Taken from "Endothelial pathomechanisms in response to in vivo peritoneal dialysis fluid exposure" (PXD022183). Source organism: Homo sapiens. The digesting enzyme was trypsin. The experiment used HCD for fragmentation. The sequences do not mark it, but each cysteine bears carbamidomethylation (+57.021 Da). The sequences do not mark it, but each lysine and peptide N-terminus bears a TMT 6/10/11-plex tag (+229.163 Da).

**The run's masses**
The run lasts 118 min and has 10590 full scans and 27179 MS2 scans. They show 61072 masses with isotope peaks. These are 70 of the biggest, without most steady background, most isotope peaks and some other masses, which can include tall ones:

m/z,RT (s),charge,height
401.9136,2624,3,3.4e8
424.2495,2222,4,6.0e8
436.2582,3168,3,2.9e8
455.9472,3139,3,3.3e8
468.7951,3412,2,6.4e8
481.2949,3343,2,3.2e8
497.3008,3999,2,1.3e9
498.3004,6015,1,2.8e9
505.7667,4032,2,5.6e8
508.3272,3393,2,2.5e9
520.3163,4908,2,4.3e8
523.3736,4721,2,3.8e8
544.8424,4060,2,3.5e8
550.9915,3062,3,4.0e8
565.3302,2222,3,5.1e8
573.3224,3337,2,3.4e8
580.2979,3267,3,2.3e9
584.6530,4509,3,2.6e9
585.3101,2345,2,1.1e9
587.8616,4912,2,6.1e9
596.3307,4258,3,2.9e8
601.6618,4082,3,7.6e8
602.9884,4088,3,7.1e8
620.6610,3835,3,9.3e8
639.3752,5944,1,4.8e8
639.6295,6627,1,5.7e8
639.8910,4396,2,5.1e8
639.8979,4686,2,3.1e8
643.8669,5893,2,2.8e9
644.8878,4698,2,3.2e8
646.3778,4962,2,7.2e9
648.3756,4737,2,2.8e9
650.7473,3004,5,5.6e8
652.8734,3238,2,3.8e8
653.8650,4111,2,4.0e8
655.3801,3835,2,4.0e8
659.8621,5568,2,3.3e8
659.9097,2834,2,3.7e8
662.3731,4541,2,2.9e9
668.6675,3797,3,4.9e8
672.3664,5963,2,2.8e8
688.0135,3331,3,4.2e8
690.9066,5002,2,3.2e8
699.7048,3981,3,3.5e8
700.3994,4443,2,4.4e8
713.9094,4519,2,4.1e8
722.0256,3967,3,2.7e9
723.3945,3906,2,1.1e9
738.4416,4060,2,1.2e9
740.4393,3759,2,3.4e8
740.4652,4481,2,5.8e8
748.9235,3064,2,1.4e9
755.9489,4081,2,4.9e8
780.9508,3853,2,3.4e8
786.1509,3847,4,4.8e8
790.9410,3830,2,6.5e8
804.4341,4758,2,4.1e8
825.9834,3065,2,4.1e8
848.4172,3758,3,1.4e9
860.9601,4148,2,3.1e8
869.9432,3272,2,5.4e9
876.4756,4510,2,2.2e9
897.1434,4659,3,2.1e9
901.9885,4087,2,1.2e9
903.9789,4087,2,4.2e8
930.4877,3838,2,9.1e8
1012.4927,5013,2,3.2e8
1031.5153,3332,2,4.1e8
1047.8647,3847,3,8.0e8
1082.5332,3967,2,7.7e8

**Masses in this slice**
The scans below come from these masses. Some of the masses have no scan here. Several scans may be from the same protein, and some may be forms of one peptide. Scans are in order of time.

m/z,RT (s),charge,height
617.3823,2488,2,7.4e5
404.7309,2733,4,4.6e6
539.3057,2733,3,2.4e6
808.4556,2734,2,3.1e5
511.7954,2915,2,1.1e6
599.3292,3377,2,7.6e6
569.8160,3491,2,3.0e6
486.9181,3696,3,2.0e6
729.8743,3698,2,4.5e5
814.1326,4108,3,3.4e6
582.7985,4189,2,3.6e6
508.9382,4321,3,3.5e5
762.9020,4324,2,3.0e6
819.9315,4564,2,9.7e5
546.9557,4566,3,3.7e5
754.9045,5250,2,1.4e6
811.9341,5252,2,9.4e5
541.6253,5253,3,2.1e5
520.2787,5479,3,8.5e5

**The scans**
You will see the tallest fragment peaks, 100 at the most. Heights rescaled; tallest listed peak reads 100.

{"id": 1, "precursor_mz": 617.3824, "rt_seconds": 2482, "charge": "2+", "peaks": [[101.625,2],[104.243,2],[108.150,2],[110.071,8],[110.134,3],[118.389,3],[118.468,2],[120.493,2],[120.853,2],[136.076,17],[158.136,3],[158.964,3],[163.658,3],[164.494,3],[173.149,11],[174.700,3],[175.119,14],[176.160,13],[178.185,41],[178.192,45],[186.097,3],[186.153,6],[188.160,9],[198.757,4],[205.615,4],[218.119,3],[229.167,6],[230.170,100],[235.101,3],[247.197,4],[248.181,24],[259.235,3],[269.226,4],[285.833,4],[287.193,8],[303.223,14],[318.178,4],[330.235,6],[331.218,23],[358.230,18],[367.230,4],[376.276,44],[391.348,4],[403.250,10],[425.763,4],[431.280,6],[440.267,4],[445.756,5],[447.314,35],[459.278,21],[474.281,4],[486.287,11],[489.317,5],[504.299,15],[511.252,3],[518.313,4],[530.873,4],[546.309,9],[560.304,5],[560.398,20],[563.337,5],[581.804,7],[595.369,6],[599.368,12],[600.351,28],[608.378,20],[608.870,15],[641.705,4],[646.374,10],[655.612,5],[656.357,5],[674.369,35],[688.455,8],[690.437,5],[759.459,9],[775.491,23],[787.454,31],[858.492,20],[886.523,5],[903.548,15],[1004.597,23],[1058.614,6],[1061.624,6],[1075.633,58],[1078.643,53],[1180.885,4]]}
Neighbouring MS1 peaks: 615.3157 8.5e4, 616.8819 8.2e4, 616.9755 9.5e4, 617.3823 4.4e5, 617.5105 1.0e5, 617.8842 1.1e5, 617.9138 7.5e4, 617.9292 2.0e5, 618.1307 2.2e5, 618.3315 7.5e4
Suggested sequence: TQSQLAK
Confidence in the match: 99%
Next best: none close
Assigned peaks: 230.170 tag ion | 303.223 a1 | 331.218 b1 | 376.276 y1 | 431.280 a2 | 447.314 y2 | 459.278 b2 | 518.313 a3 | 546.309 b3 | 560.398 y3 | 608.378 precursor-H2O++ | 608.870 precursor-NH3++ | 646.374 a4 | 656.357 b4-H2O | 674.369 b4 | 688.455 y4 | 759.459 a5 | 775.491 y5 | 787.454 b5 | 858.492 b6 | 886.523 y6-NH3 | 903.548 y6

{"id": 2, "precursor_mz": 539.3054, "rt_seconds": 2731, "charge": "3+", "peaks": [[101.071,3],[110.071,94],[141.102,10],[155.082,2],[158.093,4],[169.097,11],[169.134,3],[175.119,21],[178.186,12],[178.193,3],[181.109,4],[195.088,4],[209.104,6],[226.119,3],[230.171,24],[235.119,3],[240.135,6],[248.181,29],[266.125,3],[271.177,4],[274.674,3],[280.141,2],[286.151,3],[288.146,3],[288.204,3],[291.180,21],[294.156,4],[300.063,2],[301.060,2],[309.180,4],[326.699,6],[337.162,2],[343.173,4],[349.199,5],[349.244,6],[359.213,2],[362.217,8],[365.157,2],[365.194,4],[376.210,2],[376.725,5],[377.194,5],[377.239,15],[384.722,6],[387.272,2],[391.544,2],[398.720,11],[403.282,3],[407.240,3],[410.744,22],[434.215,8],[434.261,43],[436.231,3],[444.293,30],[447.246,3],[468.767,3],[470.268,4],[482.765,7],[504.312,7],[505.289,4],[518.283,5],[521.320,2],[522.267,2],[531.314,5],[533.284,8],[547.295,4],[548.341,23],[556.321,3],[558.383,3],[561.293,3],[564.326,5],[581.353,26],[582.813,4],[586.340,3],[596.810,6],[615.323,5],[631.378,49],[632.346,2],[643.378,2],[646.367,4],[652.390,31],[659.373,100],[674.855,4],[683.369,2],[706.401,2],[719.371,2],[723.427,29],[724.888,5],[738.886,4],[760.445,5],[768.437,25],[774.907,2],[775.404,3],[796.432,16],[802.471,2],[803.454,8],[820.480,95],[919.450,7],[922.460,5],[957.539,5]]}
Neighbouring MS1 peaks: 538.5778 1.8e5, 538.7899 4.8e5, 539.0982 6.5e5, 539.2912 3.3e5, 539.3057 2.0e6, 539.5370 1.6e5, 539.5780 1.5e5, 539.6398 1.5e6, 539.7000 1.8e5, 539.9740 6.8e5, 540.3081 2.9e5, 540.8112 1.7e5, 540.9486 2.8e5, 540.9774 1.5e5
Suggested sequence: FGPQHPAAHGVLR
Confidence in the match: 99%
Next best: none close
Assigned peaks: 101.071 imm. Q | 110.071 imm. H | 141.102 int(PA-CO) | 155.082 int(GP) | 158.093 y1-NH3 | 169.097 int(PA) | 175.119 y1 | 181.109 int(AH-CO) | 195.088 int(HG) | 209.104 int(AH) | 226.119 int(PQ) | 230.171 tag ion | 235.119 int(HP) | 240.135 int(PAA) | 266.125 int(QH) | 271.177 y2-NH3 | 280.141 int(AAH) | 288.204 y2 | 291.180 y5++ | 294.156 int(HGV) | 326.699 y6++ | 337.162 int(AAHG) | 349.244 a1 | 362.217 y7++ | 365.194 int(AHGV) | 377.194 int(HPAA) | 377.239 b1 | 387.272 y3 | 398.720 b5++ | 407.240 int(HGVL) | 410.744 y8++ | 434.215 int(QHPA) | 434.261 b2 | 444.293 y4 | 447.246 b6++ | 482.765 b7++ | 518.283 b8++ | 531.314 b3 | 533.284 int(PAAHGV) | 564.326 y5-NH3 | 581.353 y5 | 615.323 b10++ | 631.378 a4 | 652.390 y6 | 659.373 b4 | 706.401 y7-NH3 | 723.427 y7 | 768.437 a5 | 796.432 b5 | 803.454 y8-NH3 | 820.480 y8 | 957.539 y9

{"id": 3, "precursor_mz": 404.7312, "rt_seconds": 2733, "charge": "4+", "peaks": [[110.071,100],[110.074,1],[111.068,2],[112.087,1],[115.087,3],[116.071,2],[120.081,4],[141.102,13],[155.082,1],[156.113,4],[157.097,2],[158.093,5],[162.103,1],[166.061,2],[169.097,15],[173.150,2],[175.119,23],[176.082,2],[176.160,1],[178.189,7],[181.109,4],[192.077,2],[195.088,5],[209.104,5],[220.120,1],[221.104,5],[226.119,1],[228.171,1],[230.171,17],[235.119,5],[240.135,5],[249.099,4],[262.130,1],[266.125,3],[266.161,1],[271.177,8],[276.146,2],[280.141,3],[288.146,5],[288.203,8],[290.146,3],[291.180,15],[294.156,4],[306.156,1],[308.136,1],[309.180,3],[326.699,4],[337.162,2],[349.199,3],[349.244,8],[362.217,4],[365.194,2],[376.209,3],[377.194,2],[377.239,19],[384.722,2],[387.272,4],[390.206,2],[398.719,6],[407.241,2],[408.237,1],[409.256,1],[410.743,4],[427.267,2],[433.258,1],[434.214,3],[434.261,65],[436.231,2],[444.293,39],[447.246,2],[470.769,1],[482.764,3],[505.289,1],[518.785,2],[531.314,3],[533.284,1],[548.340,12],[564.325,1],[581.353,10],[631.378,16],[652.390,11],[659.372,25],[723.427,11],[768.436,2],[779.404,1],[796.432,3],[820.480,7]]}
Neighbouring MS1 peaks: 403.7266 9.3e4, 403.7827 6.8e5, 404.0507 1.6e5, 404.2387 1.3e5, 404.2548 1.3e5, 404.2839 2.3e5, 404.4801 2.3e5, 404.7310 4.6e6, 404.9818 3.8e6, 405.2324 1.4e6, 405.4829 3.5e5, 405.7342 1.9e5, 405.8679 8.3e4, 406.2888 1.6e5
The same neutral mass as scan 2, in a different charge state and at about the same time. Shared peaks include scan 2's y5, y5++, y6, y6++, y7, y7++, y8 and y8++.
Suggested sequence: FGPQHPAAHGVLR
Confidence in the match: 99%
Next best: none close
Assigned peaks: 110.071 imm. H | 112.087 imm. R-NH3 | 120.081 imm. F | 141.102 int(PA-CO) | 155.082 int(GP) | 157.097 int(GV) | 158.093 y1-NH3 | 169.097 int(PA) | 175.119 y1 | 181.109 int(AH-CO) | 195.088 int(HG) | 209.104 int(AH) | 226.119 int(PQ) | 230.171 tag ion | 235.119 int(HP) | 240.135 int(PAA) | 266.125 int(QH) | 271.177 y2-NH3 | 280.141 int(AAH) | 288.203 y2 | 291.180 y5++ | 294.156 int(HGV) | 306.156 int(HPA) | 326.699 y6++ | 337.162 int(AAHG) | 349.244 a1 | 362.217 y7++ | 365.194 int(AHGV) | 377.194 int(HPAA) | 377.239 b1 | 387.272 y3 | 390.206 b5-NH3++ | 398.719 b5++ | 407.241 int(HGVL) | 410.743 y8++ | 427.267 y4-NH3 | 434.214 int(QHPA) | 434.261 b2 | 444.293 y4 | 447.246 b6++ | 482.764 b7++ | 531.314 b3 | 533.284 int(PAAHGV) | 564.325 y5-NH3 | 581.353 y5 | 631.378 a4 | 652.390 y6 | 659.372 b4 | 723.427 y7 | 768.436 a5 | 779.404 b5-NH3 | 796.432 b5 | 820.480 y8

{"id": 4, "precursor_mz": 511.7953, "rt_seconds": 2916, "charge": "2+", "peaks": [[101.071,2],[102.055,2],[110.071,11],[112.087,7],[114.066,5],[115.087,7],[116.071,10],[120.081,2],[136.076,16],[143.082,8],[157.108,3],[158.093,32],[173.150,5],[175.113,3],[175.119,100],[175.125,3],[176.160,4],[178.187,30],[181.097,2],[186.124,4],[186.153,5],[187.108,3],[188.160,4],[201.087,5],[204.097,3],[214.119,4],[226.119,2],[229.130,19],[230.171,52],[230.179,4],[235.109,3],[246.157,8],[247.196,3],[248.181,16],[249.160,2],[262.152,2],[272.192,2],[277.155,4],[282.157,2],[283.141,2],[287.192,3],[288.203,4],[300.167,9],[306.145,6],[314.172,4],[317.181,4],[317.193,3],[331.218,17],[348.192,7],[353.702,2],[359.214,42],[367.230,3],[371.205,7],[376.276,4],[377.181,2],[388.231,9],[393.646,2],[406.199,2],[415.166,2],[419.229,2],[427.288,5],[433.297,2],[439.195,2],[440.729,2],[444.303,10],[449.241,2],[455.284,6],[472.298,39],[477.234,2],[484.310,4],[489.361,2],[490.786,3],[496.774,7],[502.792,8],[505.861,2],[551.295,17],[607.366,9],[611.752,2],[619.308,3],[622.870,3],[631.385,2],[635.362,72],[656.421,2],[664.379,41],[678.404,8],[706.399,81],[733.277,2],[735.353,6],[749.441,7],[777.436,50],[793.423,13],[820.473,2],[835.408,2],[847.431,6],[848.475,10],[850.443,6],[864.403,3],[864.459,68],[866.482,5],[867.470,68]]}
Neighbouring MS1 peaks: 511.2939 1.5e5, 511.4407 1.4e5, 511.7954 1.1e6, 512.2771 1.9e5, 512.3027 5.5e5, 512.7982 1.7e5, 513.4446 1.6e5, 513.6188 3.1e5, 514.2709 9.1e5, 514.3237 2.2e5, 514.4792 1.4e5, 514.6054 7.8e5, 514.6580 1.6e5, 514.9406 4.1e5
Suggested sequence: ELYAAAR
Confidence in the match: 99%
Next best: none close
Assigned peaks: 102.055 imm. E | 112.087 imm. R-NH3 | 115.087 int(AA-CO) | 136.076 imm. Y | 143.082 int(AA) | 157.108 y1-H2O | 158.093 y1-NH3 | 175.119 y1 | 214.119 int(AAA) | 229.130 y2-NH3 | 230.171 tag ion | 235.109 int(YA) | 246.157 y2 | 249.160 int(LY-CO) | 277.155 int(LY) | 300.167 y3-NH3 | 306.145 int(YAA) | 317.193 y3 | 331.218 a1 | 348.192 int(LYA) | 359.214 b1 | 371.205 y4-NH3 | 377.181 int(YAAA) | 388.231 y4 | 419.229 int(LYAA) | 444.303 a2 | 472.298 b2 | 502.792 precursor-H2O++ | 551.295 y5 | 607.366 a3 | 635.362 b3 | 664.379 y6 | 678.404 a4 | 706.399 b4 | 749.441 a5 | 777.436 b5 | 820.473 a6 | 848.475 b6

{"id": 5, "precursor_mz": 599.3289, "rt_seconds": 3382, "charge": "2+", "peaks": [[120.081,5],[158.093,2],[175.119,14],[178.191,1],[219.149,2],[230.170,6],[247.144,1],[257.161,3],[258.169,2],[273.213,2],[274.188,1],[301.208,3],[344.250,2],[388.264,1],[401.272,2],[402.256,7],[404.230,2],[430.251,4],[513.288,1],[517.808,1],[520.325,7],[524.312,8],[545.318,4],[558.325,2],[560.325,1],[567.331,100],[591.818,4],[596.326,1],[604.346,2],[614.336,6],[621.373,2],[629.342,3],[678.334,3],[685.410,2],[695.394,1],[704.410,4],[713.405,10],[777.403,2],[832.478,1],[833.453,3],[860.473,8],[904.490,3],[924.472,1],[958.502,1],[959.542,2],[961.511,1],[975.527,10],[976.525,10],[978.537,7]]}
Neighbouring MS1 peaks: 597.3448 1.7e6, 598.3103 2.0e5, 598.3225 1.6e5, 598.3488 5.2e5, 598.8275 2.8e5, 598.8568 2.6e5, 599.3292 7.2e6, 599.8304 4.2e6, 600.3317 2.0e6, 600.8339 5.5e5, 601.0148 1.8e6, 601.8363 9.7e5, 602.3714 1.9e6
Suggested sequence: AEM[Oxidation]TVFVR
Confidence in the match: 99%
Next best: none close
Assigned peaks: 120.081 imm. F | 158.093 y1-NH3 | 175.119 y1 | 230.170 tag ion | 257.161 y2-NH3 | 273.213 a1 | 274.188 y2 | 301.208 b1 | 402.256 a2 | 404.230 y3-NH3 | 430.251 b2 | 513.288 b3-CH4SO | 520.325 y4 | 567.331 precursor-CH4SO++ | 604.346 y5-NH3 | 614.336 b4-CH4SO | 621.373 y5 | 678.334 b4 | 704.410 y6-CH4SO | 713.405 b5-CH4SO | 777.403 b5 | 833.453 y7-CH4SO | 860.473 b6-CH4SO | 924.472 b6 | 959.542 b7-CH4SO

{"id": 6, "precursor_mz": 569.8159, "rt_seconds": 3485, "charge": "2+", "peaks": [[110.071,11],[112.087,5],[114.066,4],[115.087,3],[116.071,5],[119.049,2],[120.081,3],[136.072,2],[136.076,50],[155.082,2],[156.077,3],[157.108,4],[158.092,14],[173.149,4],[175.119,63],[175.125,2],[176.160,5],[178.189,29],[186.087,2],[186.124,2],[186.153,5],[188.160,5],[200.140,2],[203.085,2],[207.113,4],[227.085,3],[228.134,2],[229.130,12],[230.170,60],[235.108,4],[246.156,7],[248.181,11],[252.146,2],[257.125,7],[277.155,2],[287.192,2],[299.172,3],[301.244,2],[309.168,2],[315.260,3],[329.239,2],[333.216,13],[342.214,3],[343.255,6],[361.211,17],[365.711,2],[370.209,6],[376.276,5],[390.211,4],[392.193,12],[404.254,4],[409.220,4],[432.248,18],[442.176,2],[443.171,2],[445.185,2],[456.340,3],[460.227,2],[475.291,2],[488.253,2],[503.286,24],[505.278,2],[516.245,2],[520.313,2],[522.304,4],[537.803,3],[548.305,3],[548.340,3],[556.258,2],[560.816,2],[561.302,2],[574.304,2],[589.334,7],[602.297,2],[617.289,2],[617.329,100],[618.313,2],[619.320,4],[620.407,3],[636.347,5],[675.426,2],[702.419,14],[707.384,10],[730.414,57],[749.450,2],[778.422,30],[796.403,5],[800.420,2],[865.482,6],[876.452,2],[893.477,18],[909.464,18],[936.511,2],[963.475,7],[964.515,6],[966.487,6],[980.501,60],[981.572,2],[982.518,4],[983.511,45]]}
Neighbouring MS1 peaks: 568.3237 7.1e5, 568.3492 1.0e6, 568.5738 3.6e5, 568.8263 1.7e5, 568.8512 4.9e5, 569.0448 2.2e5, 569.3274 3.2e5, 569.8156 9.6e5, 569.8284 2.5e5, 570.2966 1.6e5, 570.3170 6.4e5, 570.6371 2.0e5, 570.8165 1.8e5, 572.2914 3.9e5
Suggested sequence: MAANLYAR
Confidence in the match: 99%
Next best: none close
Assigned peaks: 112.087 imm. R-NH3 | 136.076 imm. Y | 157.108 y1-H2O | 158.092 y1-NH3 | 175.119 y1 | 186.087 int(AN) | 200.140 int(NL-CO) | 207.113 int(YA-CO) | 228.134 int(NL) | 229.130 y2-NH3 | 230.170 tag ion | 235.108 int(YA) | 246.156 y2 | 257.125 int(AAN) | 277.155 int(LY) | 299.172 int(ANL) | 333.216 a1 | 361.211 b1 | 370.209 int(AANL) | 392.193 y3-NH3 | 404.254 a2 | 409.220 y3 | 432.248 b2 | 475.291 a3 | 503.286 b3 | 505.278 y4-NH3 | 522.304 y4 | 560.816 precursor-H2O++ | 561.302 precursor-NH3++ | 589.334 a4 | 617.329 b4 | 619.320 y5-NH3 | 636.347 y5 | 702.419 a5 | 707.384 y6 | 730.414 b5 | 778.422 y7 | 865.482 a6 | 876.452 b6-NH3 | 893.477 b6 | 964.515 b7

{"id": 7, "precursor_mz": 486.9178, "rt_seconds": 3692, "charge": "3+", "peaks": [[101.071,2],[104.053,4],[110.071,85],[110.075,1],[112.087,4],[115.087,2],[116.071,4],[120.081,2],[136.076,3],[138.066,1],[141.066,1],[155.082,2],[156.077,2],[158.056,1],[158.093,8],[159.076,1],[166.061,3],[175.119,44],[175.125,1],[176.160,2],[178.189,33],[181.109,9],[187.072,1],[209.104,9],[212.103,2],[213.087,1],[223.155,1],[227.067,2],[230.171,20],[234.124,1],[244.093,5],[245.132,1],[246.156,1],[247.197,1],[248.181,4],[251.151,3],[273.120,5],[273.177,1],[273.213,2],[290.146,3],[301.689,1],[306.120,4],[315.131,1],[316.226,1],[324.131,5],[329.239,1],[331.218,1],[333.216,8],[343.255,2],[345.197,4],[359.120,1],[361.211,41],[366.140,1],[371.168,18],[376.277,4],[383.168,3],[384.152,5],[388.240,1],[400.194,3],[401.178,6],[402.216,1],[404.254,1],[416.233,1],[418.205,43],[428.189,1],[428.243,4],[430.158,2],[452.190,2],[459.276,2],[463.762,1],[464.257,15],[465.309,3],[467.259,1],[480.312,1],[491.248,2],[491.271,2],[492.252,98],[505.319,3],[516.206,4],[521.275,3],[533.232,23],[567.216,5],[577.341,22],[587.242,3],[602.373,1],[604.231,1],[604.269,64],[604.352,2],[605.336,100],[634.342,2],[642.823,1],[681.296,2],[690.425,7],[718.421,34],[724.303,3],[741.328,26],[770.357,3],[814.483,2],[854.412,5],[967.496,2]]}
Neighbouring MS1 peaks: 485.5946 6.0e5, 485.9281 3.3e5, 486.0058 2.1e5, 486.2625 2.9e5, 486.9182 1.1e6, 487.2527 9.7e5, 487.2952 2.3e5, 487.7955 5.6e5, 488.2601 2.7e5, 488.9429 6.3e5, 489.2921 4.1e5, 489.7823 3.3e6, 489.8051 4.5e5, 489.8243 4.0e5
Suggested sequence: MMLIHADQDR
Confidence in the match: 99%
Next best: none close
Assigned peaks: 101.071 imm. Q | 104.053 imm. M | 110.071 imm. H | 112.087 imm. R-NH3 | 158.093 y1-NH3 | 159.076 int(AD-CO) | 175.119 y1 | 181.109 int(HA-CO) | 187.072 int(AD) | 209.104 int(HA) | 223.155 int(IH-CO) | 230.171 tag ion | 244.093 int(DQ) | 245.132 int(ML) | 251.151 int(IH) | 273.120 y2-NH3 | 290.146 y2 | 315.131 int(ADQ) | 324.131 int(HAD) | 333.216 a1 | 359.120 int(DQD) | 361.211 b1 | 371.168 y6++ | 400.194 y3-H2O | 401.178 y3-NH3 | 418.205 y3 | 428.243 b5++ | 430.158 int(ADQD) | 452.190 int(HADQ) | 463.762 b6++ | 464.257 a2 | 492.252 b2 | 516.206 y4-NH3 | 521.275 b7++ | 533.232 y4 | 577.341 a3 | 587.242 y5-NH3 | 604.269 y5 | 605.336 b3 | 642.823 b9++ | 690.425 a4 | 718.421 b4 | 724.303 y6-NH3 | 741.328 y6 | 854.412 y7 | 967.496 y8

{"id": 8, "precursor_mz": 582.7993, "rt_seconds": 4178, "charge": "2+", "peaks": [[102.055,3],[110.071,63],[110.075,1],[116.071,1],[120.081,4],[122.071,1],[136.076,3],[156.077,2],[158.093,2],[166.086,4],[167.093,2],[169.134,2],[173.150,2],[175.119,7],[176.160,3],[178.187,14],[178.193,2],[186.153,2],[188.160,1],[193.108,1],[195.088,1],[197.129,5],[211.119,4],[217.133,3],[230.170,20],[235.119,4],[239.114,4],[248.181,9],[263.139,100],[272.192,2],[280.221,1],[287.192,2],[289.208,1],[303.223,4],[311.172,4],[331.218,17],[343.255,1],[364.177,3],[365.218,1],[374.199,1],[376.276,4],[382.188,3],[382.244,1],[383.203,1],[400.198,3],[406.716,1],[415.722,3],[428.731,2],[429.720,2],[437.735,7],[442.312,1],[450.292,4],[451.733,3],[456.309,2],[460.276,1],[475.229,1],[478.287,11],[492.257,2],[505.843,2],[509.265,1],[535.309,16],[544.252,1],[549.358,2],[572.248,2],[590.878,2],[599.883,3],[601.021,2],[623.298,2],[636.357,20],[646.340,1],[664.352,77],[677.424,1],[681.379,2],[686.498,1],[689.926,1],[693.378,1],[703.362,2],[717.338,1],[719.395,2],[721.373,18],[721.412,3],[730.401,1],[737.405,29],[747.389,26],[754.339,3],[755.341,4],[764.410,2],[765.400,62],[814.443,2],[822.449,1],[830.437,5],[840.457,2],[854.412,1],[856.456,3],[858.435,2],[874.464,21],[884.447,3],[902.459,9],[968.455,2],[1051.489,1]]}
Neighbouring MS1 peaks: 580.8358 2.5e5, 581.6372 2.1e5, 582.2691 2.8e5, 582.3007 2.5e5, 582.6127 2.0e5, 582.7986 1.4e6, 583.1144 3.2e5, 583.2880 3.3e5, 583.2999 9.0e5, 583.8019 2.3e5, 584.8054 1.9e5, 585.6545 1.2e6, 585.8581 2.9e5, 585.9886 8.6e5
Suggested sequence: TFGETHPF
Confidence in the match: 99%
Next best: none close
Assigned peaks: 102.055 imm. E | 110.071 imm. H | 120.081 imm. F | 166.086 y1 | 211.119 int(TH-CO) | 230.170 tag ion | 235.119 int(HP) | 239.114 int(TH) | 263.139 y2 | 303.223 a1 | 331.218 b1 | 382.188 y3-H2O | 400.198 y3 | 450.292 a2 | 451.733 b6++ | 460.276 b2-H2O | 478.287 b2 | 535.309 b3 | 636.357 a4 | 646.340 b4-H2O | 664.352 b4 | 737.405 a5 | 747.389 b5-H2O | 765.400 b5 | 874.464 a6 | 884.447 b6-H2O | 902.459 b6

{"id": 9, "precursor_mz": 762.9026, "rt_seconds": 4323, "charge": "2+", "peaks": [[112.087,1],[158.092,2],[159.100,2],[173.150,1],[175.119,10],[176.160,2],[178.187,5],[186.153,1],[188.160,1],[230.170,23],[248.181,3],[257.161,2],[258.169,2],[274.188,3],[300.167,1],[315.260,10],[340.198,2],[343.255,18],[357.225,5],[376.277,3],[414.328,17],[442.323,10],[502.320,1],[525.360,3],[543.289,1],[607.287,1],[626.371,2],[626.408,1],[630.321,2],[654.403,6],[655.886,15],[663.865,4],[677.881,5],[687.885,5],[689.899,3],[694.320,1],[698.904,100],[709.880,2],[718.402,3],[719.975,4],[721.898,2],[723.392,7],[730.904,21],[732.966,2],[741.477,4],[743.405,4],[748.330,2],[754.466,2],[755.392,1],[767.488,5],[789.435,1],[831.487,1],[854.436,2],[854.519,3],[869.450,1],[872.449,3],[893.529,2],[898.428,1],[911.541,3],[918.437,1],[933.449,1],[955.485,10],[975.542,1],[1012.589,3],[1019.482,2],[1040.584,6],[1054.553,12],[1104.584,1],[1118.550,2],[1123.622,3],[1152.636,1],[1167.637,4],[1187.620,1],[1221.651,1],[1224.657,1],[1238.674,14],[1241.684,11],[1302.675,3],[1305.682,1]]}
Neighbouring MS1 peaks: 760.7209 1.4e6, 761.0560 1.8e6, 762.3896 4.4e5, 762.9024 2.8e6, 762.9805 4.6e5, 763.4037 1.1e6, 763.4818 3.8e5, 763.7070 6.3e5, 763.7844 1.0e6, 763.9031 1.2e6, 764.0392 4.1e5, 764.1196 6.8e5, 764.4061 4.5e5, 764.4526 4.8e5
Suggested sequence: LVM[Oxidation]ELSGEM[Oxidation]VR
Confidence in the match: 99%
Next best: none close
Assigned peaks: 112.087 imm. R-NH3 | 158.092 y1-NH3 | 175.119 y1 | 230.170 tag ion | 257.161 y2-NH3 | 274.188 y2 | 315.260 a1 | 343.255 b1 | 357.225 y3-CH4SO | 414.328 a2 | 442.323 b2 | 525.360 b3-CH4SO | 543.289 y5-CH4SO | 607.287 y5 | 630.321 y6-CH4SO | 654.403 b4-CH4SO | 694.320 y6 | 718.402 b4 | 730.904 precursor-CH4SO++ | 743.405 y7-CH4SO | 767.488 b5-CH4SO | 831.487 b5 | 854.519 b6-CH4SO | 872.449 y8-CH4SO | 911.541 b7-CH4SO | 918.437 y8-H2O | 975.542 b7 | 1019.482 y9-CH4SO | 1040.584 b8-CH4SO | 1104.584 b8 | 1118.550 y10-CH4SO | 1187.620 b9-CH4SO

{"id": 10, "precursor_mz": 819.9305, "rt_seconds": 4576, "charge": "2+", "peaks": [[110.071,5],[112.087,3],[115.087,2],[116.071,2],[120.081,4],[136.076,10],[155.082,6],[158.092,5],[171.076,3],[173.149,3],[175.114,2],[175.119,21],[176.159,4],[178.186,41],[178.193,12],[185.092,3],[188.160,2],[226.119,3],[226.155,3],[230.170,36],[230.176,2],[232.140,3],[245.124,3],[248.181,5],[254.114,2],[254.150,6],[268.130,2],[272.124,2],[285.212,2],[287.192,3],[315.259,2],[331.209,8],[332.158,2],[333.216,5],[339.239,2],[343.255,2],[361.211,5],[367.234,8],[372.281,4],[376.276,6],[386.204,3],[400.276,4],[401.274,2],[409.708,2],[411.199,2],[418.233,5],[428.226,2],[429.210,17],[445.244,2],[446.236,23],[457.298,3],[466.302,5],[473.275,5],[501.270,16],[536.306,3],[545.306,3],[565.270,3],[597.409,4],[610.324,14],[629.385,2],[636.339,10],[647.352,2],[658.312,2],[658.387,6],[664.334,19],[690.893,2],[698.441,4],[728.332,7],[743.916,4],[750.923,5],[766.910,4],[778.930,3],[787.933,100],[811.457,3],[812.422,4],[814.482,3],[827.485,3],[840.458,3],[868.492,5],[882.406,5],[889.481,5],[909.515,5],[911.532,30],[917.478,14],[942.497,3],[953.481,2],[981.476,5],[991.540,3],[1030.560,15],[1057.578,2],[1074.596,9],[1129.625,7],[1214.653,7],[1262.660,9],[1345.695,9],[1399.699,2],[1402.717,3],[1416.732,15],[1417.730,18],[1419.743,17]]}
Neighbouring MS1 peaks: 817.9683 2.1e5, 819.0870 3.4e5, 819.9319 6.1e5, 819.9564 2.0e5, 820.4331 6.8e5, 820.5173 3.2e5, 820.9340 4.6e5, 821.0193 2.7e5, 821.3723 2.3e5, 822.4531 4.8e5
Suggested sequence: MGM[Oxidation]YPGVLVPSSR
Confidence in the match: 98%
Next best: none close
Assigned peaks: 112.087 imm. R-NH3 | 136.076 imm. Y | 158.092 y1-NH3 | 175.119 y1 | 230.170 tag ion | 245.124 y2-NH3 | 254.114 int(PSS-H2O) | 254.150 int(PGV) | 272.124 int(PSS) | 332.158 y3-NH3 | 333.216 a1 | 361.211 b1 | 367.234 int(PGVL) | 418.233 b2 | 428.226 y4-H2O | 429.210 y4-NH3 | 446.236 y4 | 466.302 int(PGVLV) | 501.270 b3-CH4SO | 545.306 y5 | 565.270 b3 | 658.387 y6 | 664.334 b4-CH4SO | 728.332 b4 | 787.933 precursor-CH4SO++ | 814.482 y8 | 882.406 b6 | 911.532 y9 | 917.478 b7-CH4SO | 953.481 a7 | 981.476 b7 | 1030.560 b8-CH4SO | 1057.578 y10-NH3 | 1074.596 y10 | 1129.625 b9-CH4SO | 1214.653 y12-CH4SO

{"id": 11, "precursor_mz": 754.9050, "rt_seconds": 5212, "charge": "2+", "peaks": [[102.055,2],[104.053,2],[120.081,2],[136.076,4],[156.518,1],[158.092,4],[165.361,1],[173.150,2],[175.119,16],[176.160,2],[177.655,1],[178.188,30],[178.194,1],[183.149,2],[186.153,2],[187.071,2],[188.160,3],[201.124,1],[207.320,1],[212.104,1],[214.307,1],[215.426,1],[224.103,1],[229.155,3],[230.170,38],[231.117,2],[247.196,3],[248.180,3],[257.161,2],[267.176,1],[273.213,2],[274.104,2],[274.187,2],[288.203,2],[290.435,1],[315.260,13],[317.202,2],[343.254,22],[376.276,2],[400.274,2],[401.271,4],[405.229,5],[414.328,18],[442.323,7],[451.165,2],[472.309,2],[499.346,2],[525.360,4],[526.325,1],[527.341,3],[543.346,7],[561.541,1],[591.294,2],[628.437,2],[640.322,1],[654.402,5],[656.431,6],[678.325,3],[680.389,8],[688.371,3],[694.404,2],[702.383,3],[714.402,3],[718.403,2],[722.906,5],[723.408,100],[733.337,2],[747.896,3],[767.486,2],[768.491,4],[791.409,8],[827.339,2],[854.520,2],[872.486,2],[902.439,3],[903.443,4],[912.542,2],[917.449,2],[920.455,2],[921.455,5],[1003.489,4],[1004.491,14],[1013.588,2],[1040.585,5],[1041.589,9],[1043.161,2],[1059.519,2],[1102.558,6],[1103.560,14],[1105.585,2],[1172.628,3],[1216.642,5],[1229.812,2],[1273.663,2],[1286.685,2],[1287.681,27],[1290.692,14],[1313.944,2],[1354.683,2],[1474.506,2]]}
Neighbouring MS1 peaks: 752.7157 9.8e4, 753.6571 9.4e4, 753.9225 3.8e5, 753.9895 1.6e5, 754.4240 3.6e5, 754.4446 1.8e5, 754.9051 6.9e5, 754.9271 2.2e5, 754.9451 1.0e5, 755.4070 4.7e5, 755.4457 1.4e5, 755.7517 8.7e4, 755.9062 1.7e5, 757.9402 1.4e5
Relative to scan 9, the neutral mass is about 16.00 Da lighter. Recurring here: scan 9's b1, b2, b4, y1 and y2. Shifted by that mass: that scan's y5 to 591.294, y6 to 678.325.
Suggested sequence: LVM[Oxidation]ELSGEMVR
Confidence in the match: 99%
Next best: none close
Assigned peaks: 102.055 imm. E | 104.053 imm. M | 158.092 y1-NH3 | 175.119 y1 | 230.170 tag ion | 257.161 y2-NH3 | 274.104 int(SGE) | 274.187 y2 | 315.260 a1 | 343.254 b1 | 405.229 y3 | 414.328 a2 | 442.323 b2 | 525.360 b3-CH4SO | 591.294 y5 | 654.402 b4-CH4SO | 678.325 y6 | 718.403 b4 | 722.906 precursor-CH4SO++ | 767.486 b5-CH4SO | 791.409 y7 | 854.520 b6-CH4SO | 902.439 y8-H2O | 920.455 y8 | 1003.489 y9-CH4SO | 1040.585 b8-CH4SO | 1102.558 y10-CH4SO

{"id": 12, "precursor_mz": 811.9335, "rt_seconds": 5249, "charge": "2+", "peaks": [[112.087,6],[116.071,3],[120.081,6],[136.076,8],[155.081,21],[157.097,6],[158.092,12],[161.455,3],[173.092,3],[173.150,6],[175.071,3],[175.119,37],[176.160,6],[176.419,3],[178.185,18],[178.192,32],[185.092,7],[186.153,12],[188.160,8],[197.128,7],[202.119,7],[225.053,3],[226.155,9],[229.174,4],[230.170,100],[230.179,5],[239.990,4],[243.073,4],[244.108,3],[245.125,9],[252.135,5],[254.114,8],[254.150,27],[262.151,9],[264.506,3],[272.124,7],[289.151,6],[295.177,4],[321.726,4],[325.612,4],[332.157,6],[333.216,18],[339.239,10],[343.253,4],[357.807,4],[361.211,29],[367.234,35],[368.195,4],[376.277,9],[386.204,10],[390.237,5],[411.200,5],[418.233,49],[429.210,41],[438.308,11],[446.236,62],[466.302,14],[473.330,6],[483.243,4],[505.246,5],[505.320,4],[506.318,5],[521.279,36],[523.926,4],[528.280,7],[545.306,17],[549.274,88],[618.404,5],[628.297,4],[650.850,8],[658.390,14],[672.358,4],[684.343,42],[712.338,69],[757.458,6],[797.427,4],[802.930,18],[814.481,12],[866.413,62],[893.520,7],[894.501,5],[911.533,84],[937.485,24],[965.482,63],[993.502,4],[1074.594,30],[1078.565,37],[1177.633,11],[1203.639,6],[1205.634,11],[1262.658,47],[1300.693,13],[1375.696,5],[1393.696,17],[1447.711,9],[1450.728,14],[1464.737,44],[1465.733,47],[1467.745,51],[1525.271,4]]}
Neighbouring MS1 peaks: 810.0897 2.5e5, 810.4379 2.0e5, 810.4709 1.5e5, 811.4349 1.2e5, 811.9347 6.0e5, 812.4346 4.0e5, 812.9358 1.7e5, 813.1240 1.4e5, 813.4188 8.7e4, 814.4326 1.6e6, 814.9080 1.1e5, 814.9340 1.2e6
Relative to scan 10, this peptide measures about 15.99 Da lighter. The peaks in common include that scan's b2, y1, y4, y5, y6, y8, y9 and y10. Moved by the same mass: that scan's b3 to 549.274, b4 to 712.338, b6 to 866.413, b7 to 965.482.
Suggested sequence: MGMYPGVLVPSSR
Confidence in the match: 99%
Next best: none close
Assigned peaks: 112.087 imm. R-NH3 | 136.076 imm. Y | 155.081 int(PG) | 157.097 int(GV) | 158.092 y1-NH3 | 175.071 int(SS) | 175.119 y1 | 185.092 int(PS) | 197.128 int(VP) | 230.170 tag ion | 245.125 y2-NH3 | 254.114 int(PSS-H2O) | 254.150 int(PGV) | 262.151 y2 | 272.124 int(PSS) | 332.157 y3-NH3 | 333.216 a1 | 361.211 b1 | 367.234 int(PGVL) | 390.237 a2 | 418.233 b2 | 429.210 y4-NH3 | 446.236 y4 | 466.302 int(PGVLV) | 521.279 a3 | 528.280 y5-NH3 | 545.306 y5 | 549.274 b3 | 658.390 y6 | 684.343 a4 | 712.338 b4 | 757.458 y7 | 802.930 precursor-H2O++ | 814.481 y8 | 866.413 b6 | 893.520 y9-H2O | 894.501 y9-NH3 | 911.533 y9 | 937.485 a7 | 965.482 b7 | 1074.594 y10 | 1078.565 b8 | 1177.633 b9 | 1205.634 y11 | 1262.658 y12

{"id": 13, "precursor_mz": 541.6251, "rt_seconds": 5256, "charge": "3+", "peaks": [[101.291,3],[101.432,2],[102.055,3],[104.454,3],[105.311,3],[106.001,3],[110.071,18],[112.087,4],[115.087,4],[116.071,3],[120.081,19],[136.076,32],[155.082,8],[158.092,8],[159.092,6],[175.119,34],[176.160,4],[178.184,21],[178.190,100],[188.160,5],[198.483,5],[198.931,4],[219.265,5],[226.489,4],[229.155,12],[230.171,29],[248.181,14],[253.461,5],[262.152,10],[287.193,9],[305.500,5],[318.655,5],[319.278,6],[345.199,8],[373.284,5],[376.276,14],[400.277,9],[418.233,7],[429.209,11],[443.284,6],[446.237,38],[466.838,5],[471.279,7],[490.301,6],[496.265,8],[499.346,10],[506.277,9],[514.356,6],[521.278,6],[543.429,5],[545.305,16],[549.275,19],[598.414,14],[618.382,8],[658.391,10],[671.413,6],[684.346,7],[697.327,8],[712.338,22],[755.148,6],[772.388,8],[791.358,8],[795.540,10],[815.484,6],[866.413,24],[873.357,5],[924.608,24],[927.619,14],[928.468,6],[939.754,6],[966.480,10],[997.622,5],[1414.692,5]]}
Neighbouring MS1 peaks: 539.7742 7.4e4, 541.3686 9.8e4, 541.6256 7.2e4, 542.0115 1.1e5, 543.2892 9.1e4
The same neutral mass as scan 12, in a different charge state and at about the same time. The peaks in common include scan 12's b3, b4, b6, y1, y2, y4, y5 and y6.
Suggested sequence: MGMYPGVLVPSSR
Confidence in the match: 99%
Next best: none close
Assigned peaks: 112.087 imm. R-NH3 | 136.076 imm. Y | 158.092 y1-NH3 | 175.119 y1 | 230.171 tag ion | 262.152 y2 | 418.233 b2 | 429.209 y4-NH3 | 446.237 y4 | 521.278 a3 | 545.305 y5 | 549.275 b3 | 658.391 y6 | 684.346 a4 | 712.338 b4 | 866.413 b6

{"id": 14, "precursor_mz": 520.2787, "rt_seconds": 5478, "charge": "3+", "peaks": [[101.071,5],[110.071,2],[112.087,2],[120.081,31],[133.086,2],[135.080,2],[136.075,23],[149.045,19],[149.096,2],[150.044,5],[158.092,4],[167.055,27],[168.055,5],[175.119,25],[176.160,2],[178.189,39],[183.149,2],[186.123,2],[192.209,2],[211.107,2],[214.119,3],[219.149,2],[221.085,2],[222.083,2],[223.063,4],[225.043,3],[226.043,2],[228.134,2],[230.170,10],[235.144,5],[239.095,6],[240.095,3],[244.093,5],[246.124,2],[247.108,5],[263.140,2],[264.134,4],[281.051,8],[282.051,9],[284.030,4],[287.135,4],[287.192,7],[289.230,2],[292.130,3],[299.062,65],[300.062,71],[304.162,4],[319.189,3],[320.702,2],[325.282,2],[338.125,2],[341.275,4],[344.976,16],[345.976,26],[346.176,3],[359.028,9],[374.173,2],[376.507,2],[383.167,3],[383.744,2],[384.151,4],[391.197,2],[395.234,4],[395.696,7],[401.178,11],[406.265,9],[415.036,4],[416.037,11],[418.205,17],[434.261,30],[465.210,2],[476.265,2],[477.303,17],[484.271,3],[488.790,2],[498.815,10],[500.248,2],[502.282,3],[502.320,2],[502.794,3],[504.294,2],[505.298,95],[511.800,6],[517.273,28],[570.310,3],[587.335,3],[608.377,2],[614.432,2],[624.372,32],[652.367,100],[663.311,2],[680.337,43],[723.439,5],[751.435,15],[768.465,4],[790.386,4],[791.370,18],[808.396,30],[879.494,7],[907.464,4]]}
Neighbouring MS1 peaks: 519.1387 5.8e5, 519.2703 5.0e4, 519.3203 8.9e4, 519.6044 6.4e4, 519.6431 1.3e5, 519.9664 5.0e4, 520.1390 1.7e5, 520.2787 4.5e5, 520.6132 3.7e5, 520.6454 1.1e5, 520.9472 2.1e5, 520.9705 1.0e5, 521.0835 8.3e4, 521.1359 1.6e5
Suggested sequence: GFAFVQYVNER
Confidence in the match: 99%
Next best: none close
Assigned peaks: 101.071 imm. Q | 112.087 imm. R-NH3 | 120.081 imm. F | 136.075 imm. Y | 158.092 y1-NH3 | 175.119 y1 | 186.123 int(VN-CO) | 214.119 int(VN) | 228.134 int(VQ) | 230.170 tag ion | 235.144 int(YV-CO) | 244.093 int(NE) | 263.140 int(YV) | 264.134 int(QY-CO) | 287.135 y2-NH3 | 287.192 b1 | 292.130 int(QY) | 304.162 y2 | 391.197 int(VQY) | 395.696 y6-H2O++ | 401.178 y3-NH3 | 406.265 a2 | 418.205 y3 | 434.261 b2 | 477.303 a3 | 500.248 y4-NH3 | 505.298 b3 | 517.273 y4 | 624.372 a4 | 652.367 b4 | 663.311 y5-NH3 | 680.337 y5 | 723.439 a5 | 751.435 b5 | 790.386 y6-H2O | 791.370 y6-NH3 | 808.396 y6 | 879.494 b6 | 907.464 y7

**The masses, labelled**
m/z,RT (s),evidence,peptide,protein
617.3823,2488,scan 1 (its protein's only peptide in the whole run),TQSQLAK,GCDH (rests on one peptide)
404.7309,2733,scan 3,FGPQHPAAHGVLR,NDUFS2
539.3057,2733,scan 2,FGPQHPAAHGVLR,NDUFS2
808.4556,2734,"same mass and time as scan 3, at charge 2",FGPQHPAAHGVLR,NDUFS2
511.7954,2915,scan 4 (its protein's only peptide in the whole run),ELYAAAR,MCAT (rests on one peptide)
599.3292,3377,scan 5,AEM[Oxidation]TVFVR,HEBP2
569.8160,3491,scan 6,MAANLYAR,COPB1
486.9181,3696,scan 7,MMLIHADQDR,COPB1
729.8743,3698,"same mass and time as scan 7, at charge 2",MMLIHADQDR,COPB1
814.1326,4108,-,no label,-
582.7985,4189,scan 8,TFGETHPF,LTA4H
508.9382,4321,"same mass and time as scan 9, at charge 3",LVM[Oxidation]ELSGEM[Oxidation]VR,NDUFS2
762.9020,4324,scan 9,LVM[Oxidation]ELSGEM[Oxidation]VR,NDUFS2
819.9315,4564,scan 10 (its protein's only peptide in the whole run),MGM[Oxidation]YPGVLVPSSR,ARSA (rests on one peptide)
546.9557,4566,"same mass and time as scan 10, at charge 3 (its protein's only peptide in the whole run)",MGM[Oxidation]YPGVLVPSSR,ARSA (rests on one peptide)
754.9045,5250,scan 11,LVM[Oxidation]ELSGEMVR,NDUFS2
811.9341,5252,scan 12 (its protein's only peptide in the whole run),MGMYPGVLVPSSR,ARSA (rests on one peptide)
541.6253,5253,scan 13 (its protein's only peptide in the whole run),MGMYPGVLVPSSR,ARSA (rests on one peptide)
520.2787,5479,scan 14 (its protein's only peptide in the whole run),GFAFVQYVNER,HNRNPC (rests on one peptide)

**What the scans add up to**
- Scans 2, 3, 9 and 11: 2 peptides of NADH dehydrogenase [ubiquinone] iron-sulfur protein 2, mitochondrial (NDUFS2, O75306). These scans cover residues 84-107 of its 463 residues.
- Scans 6 and 7: 2 peptides of Coatomer subunit beta (COPB1, P53618). These scans cover residues 195-204 and 891-898 of its 953 residues.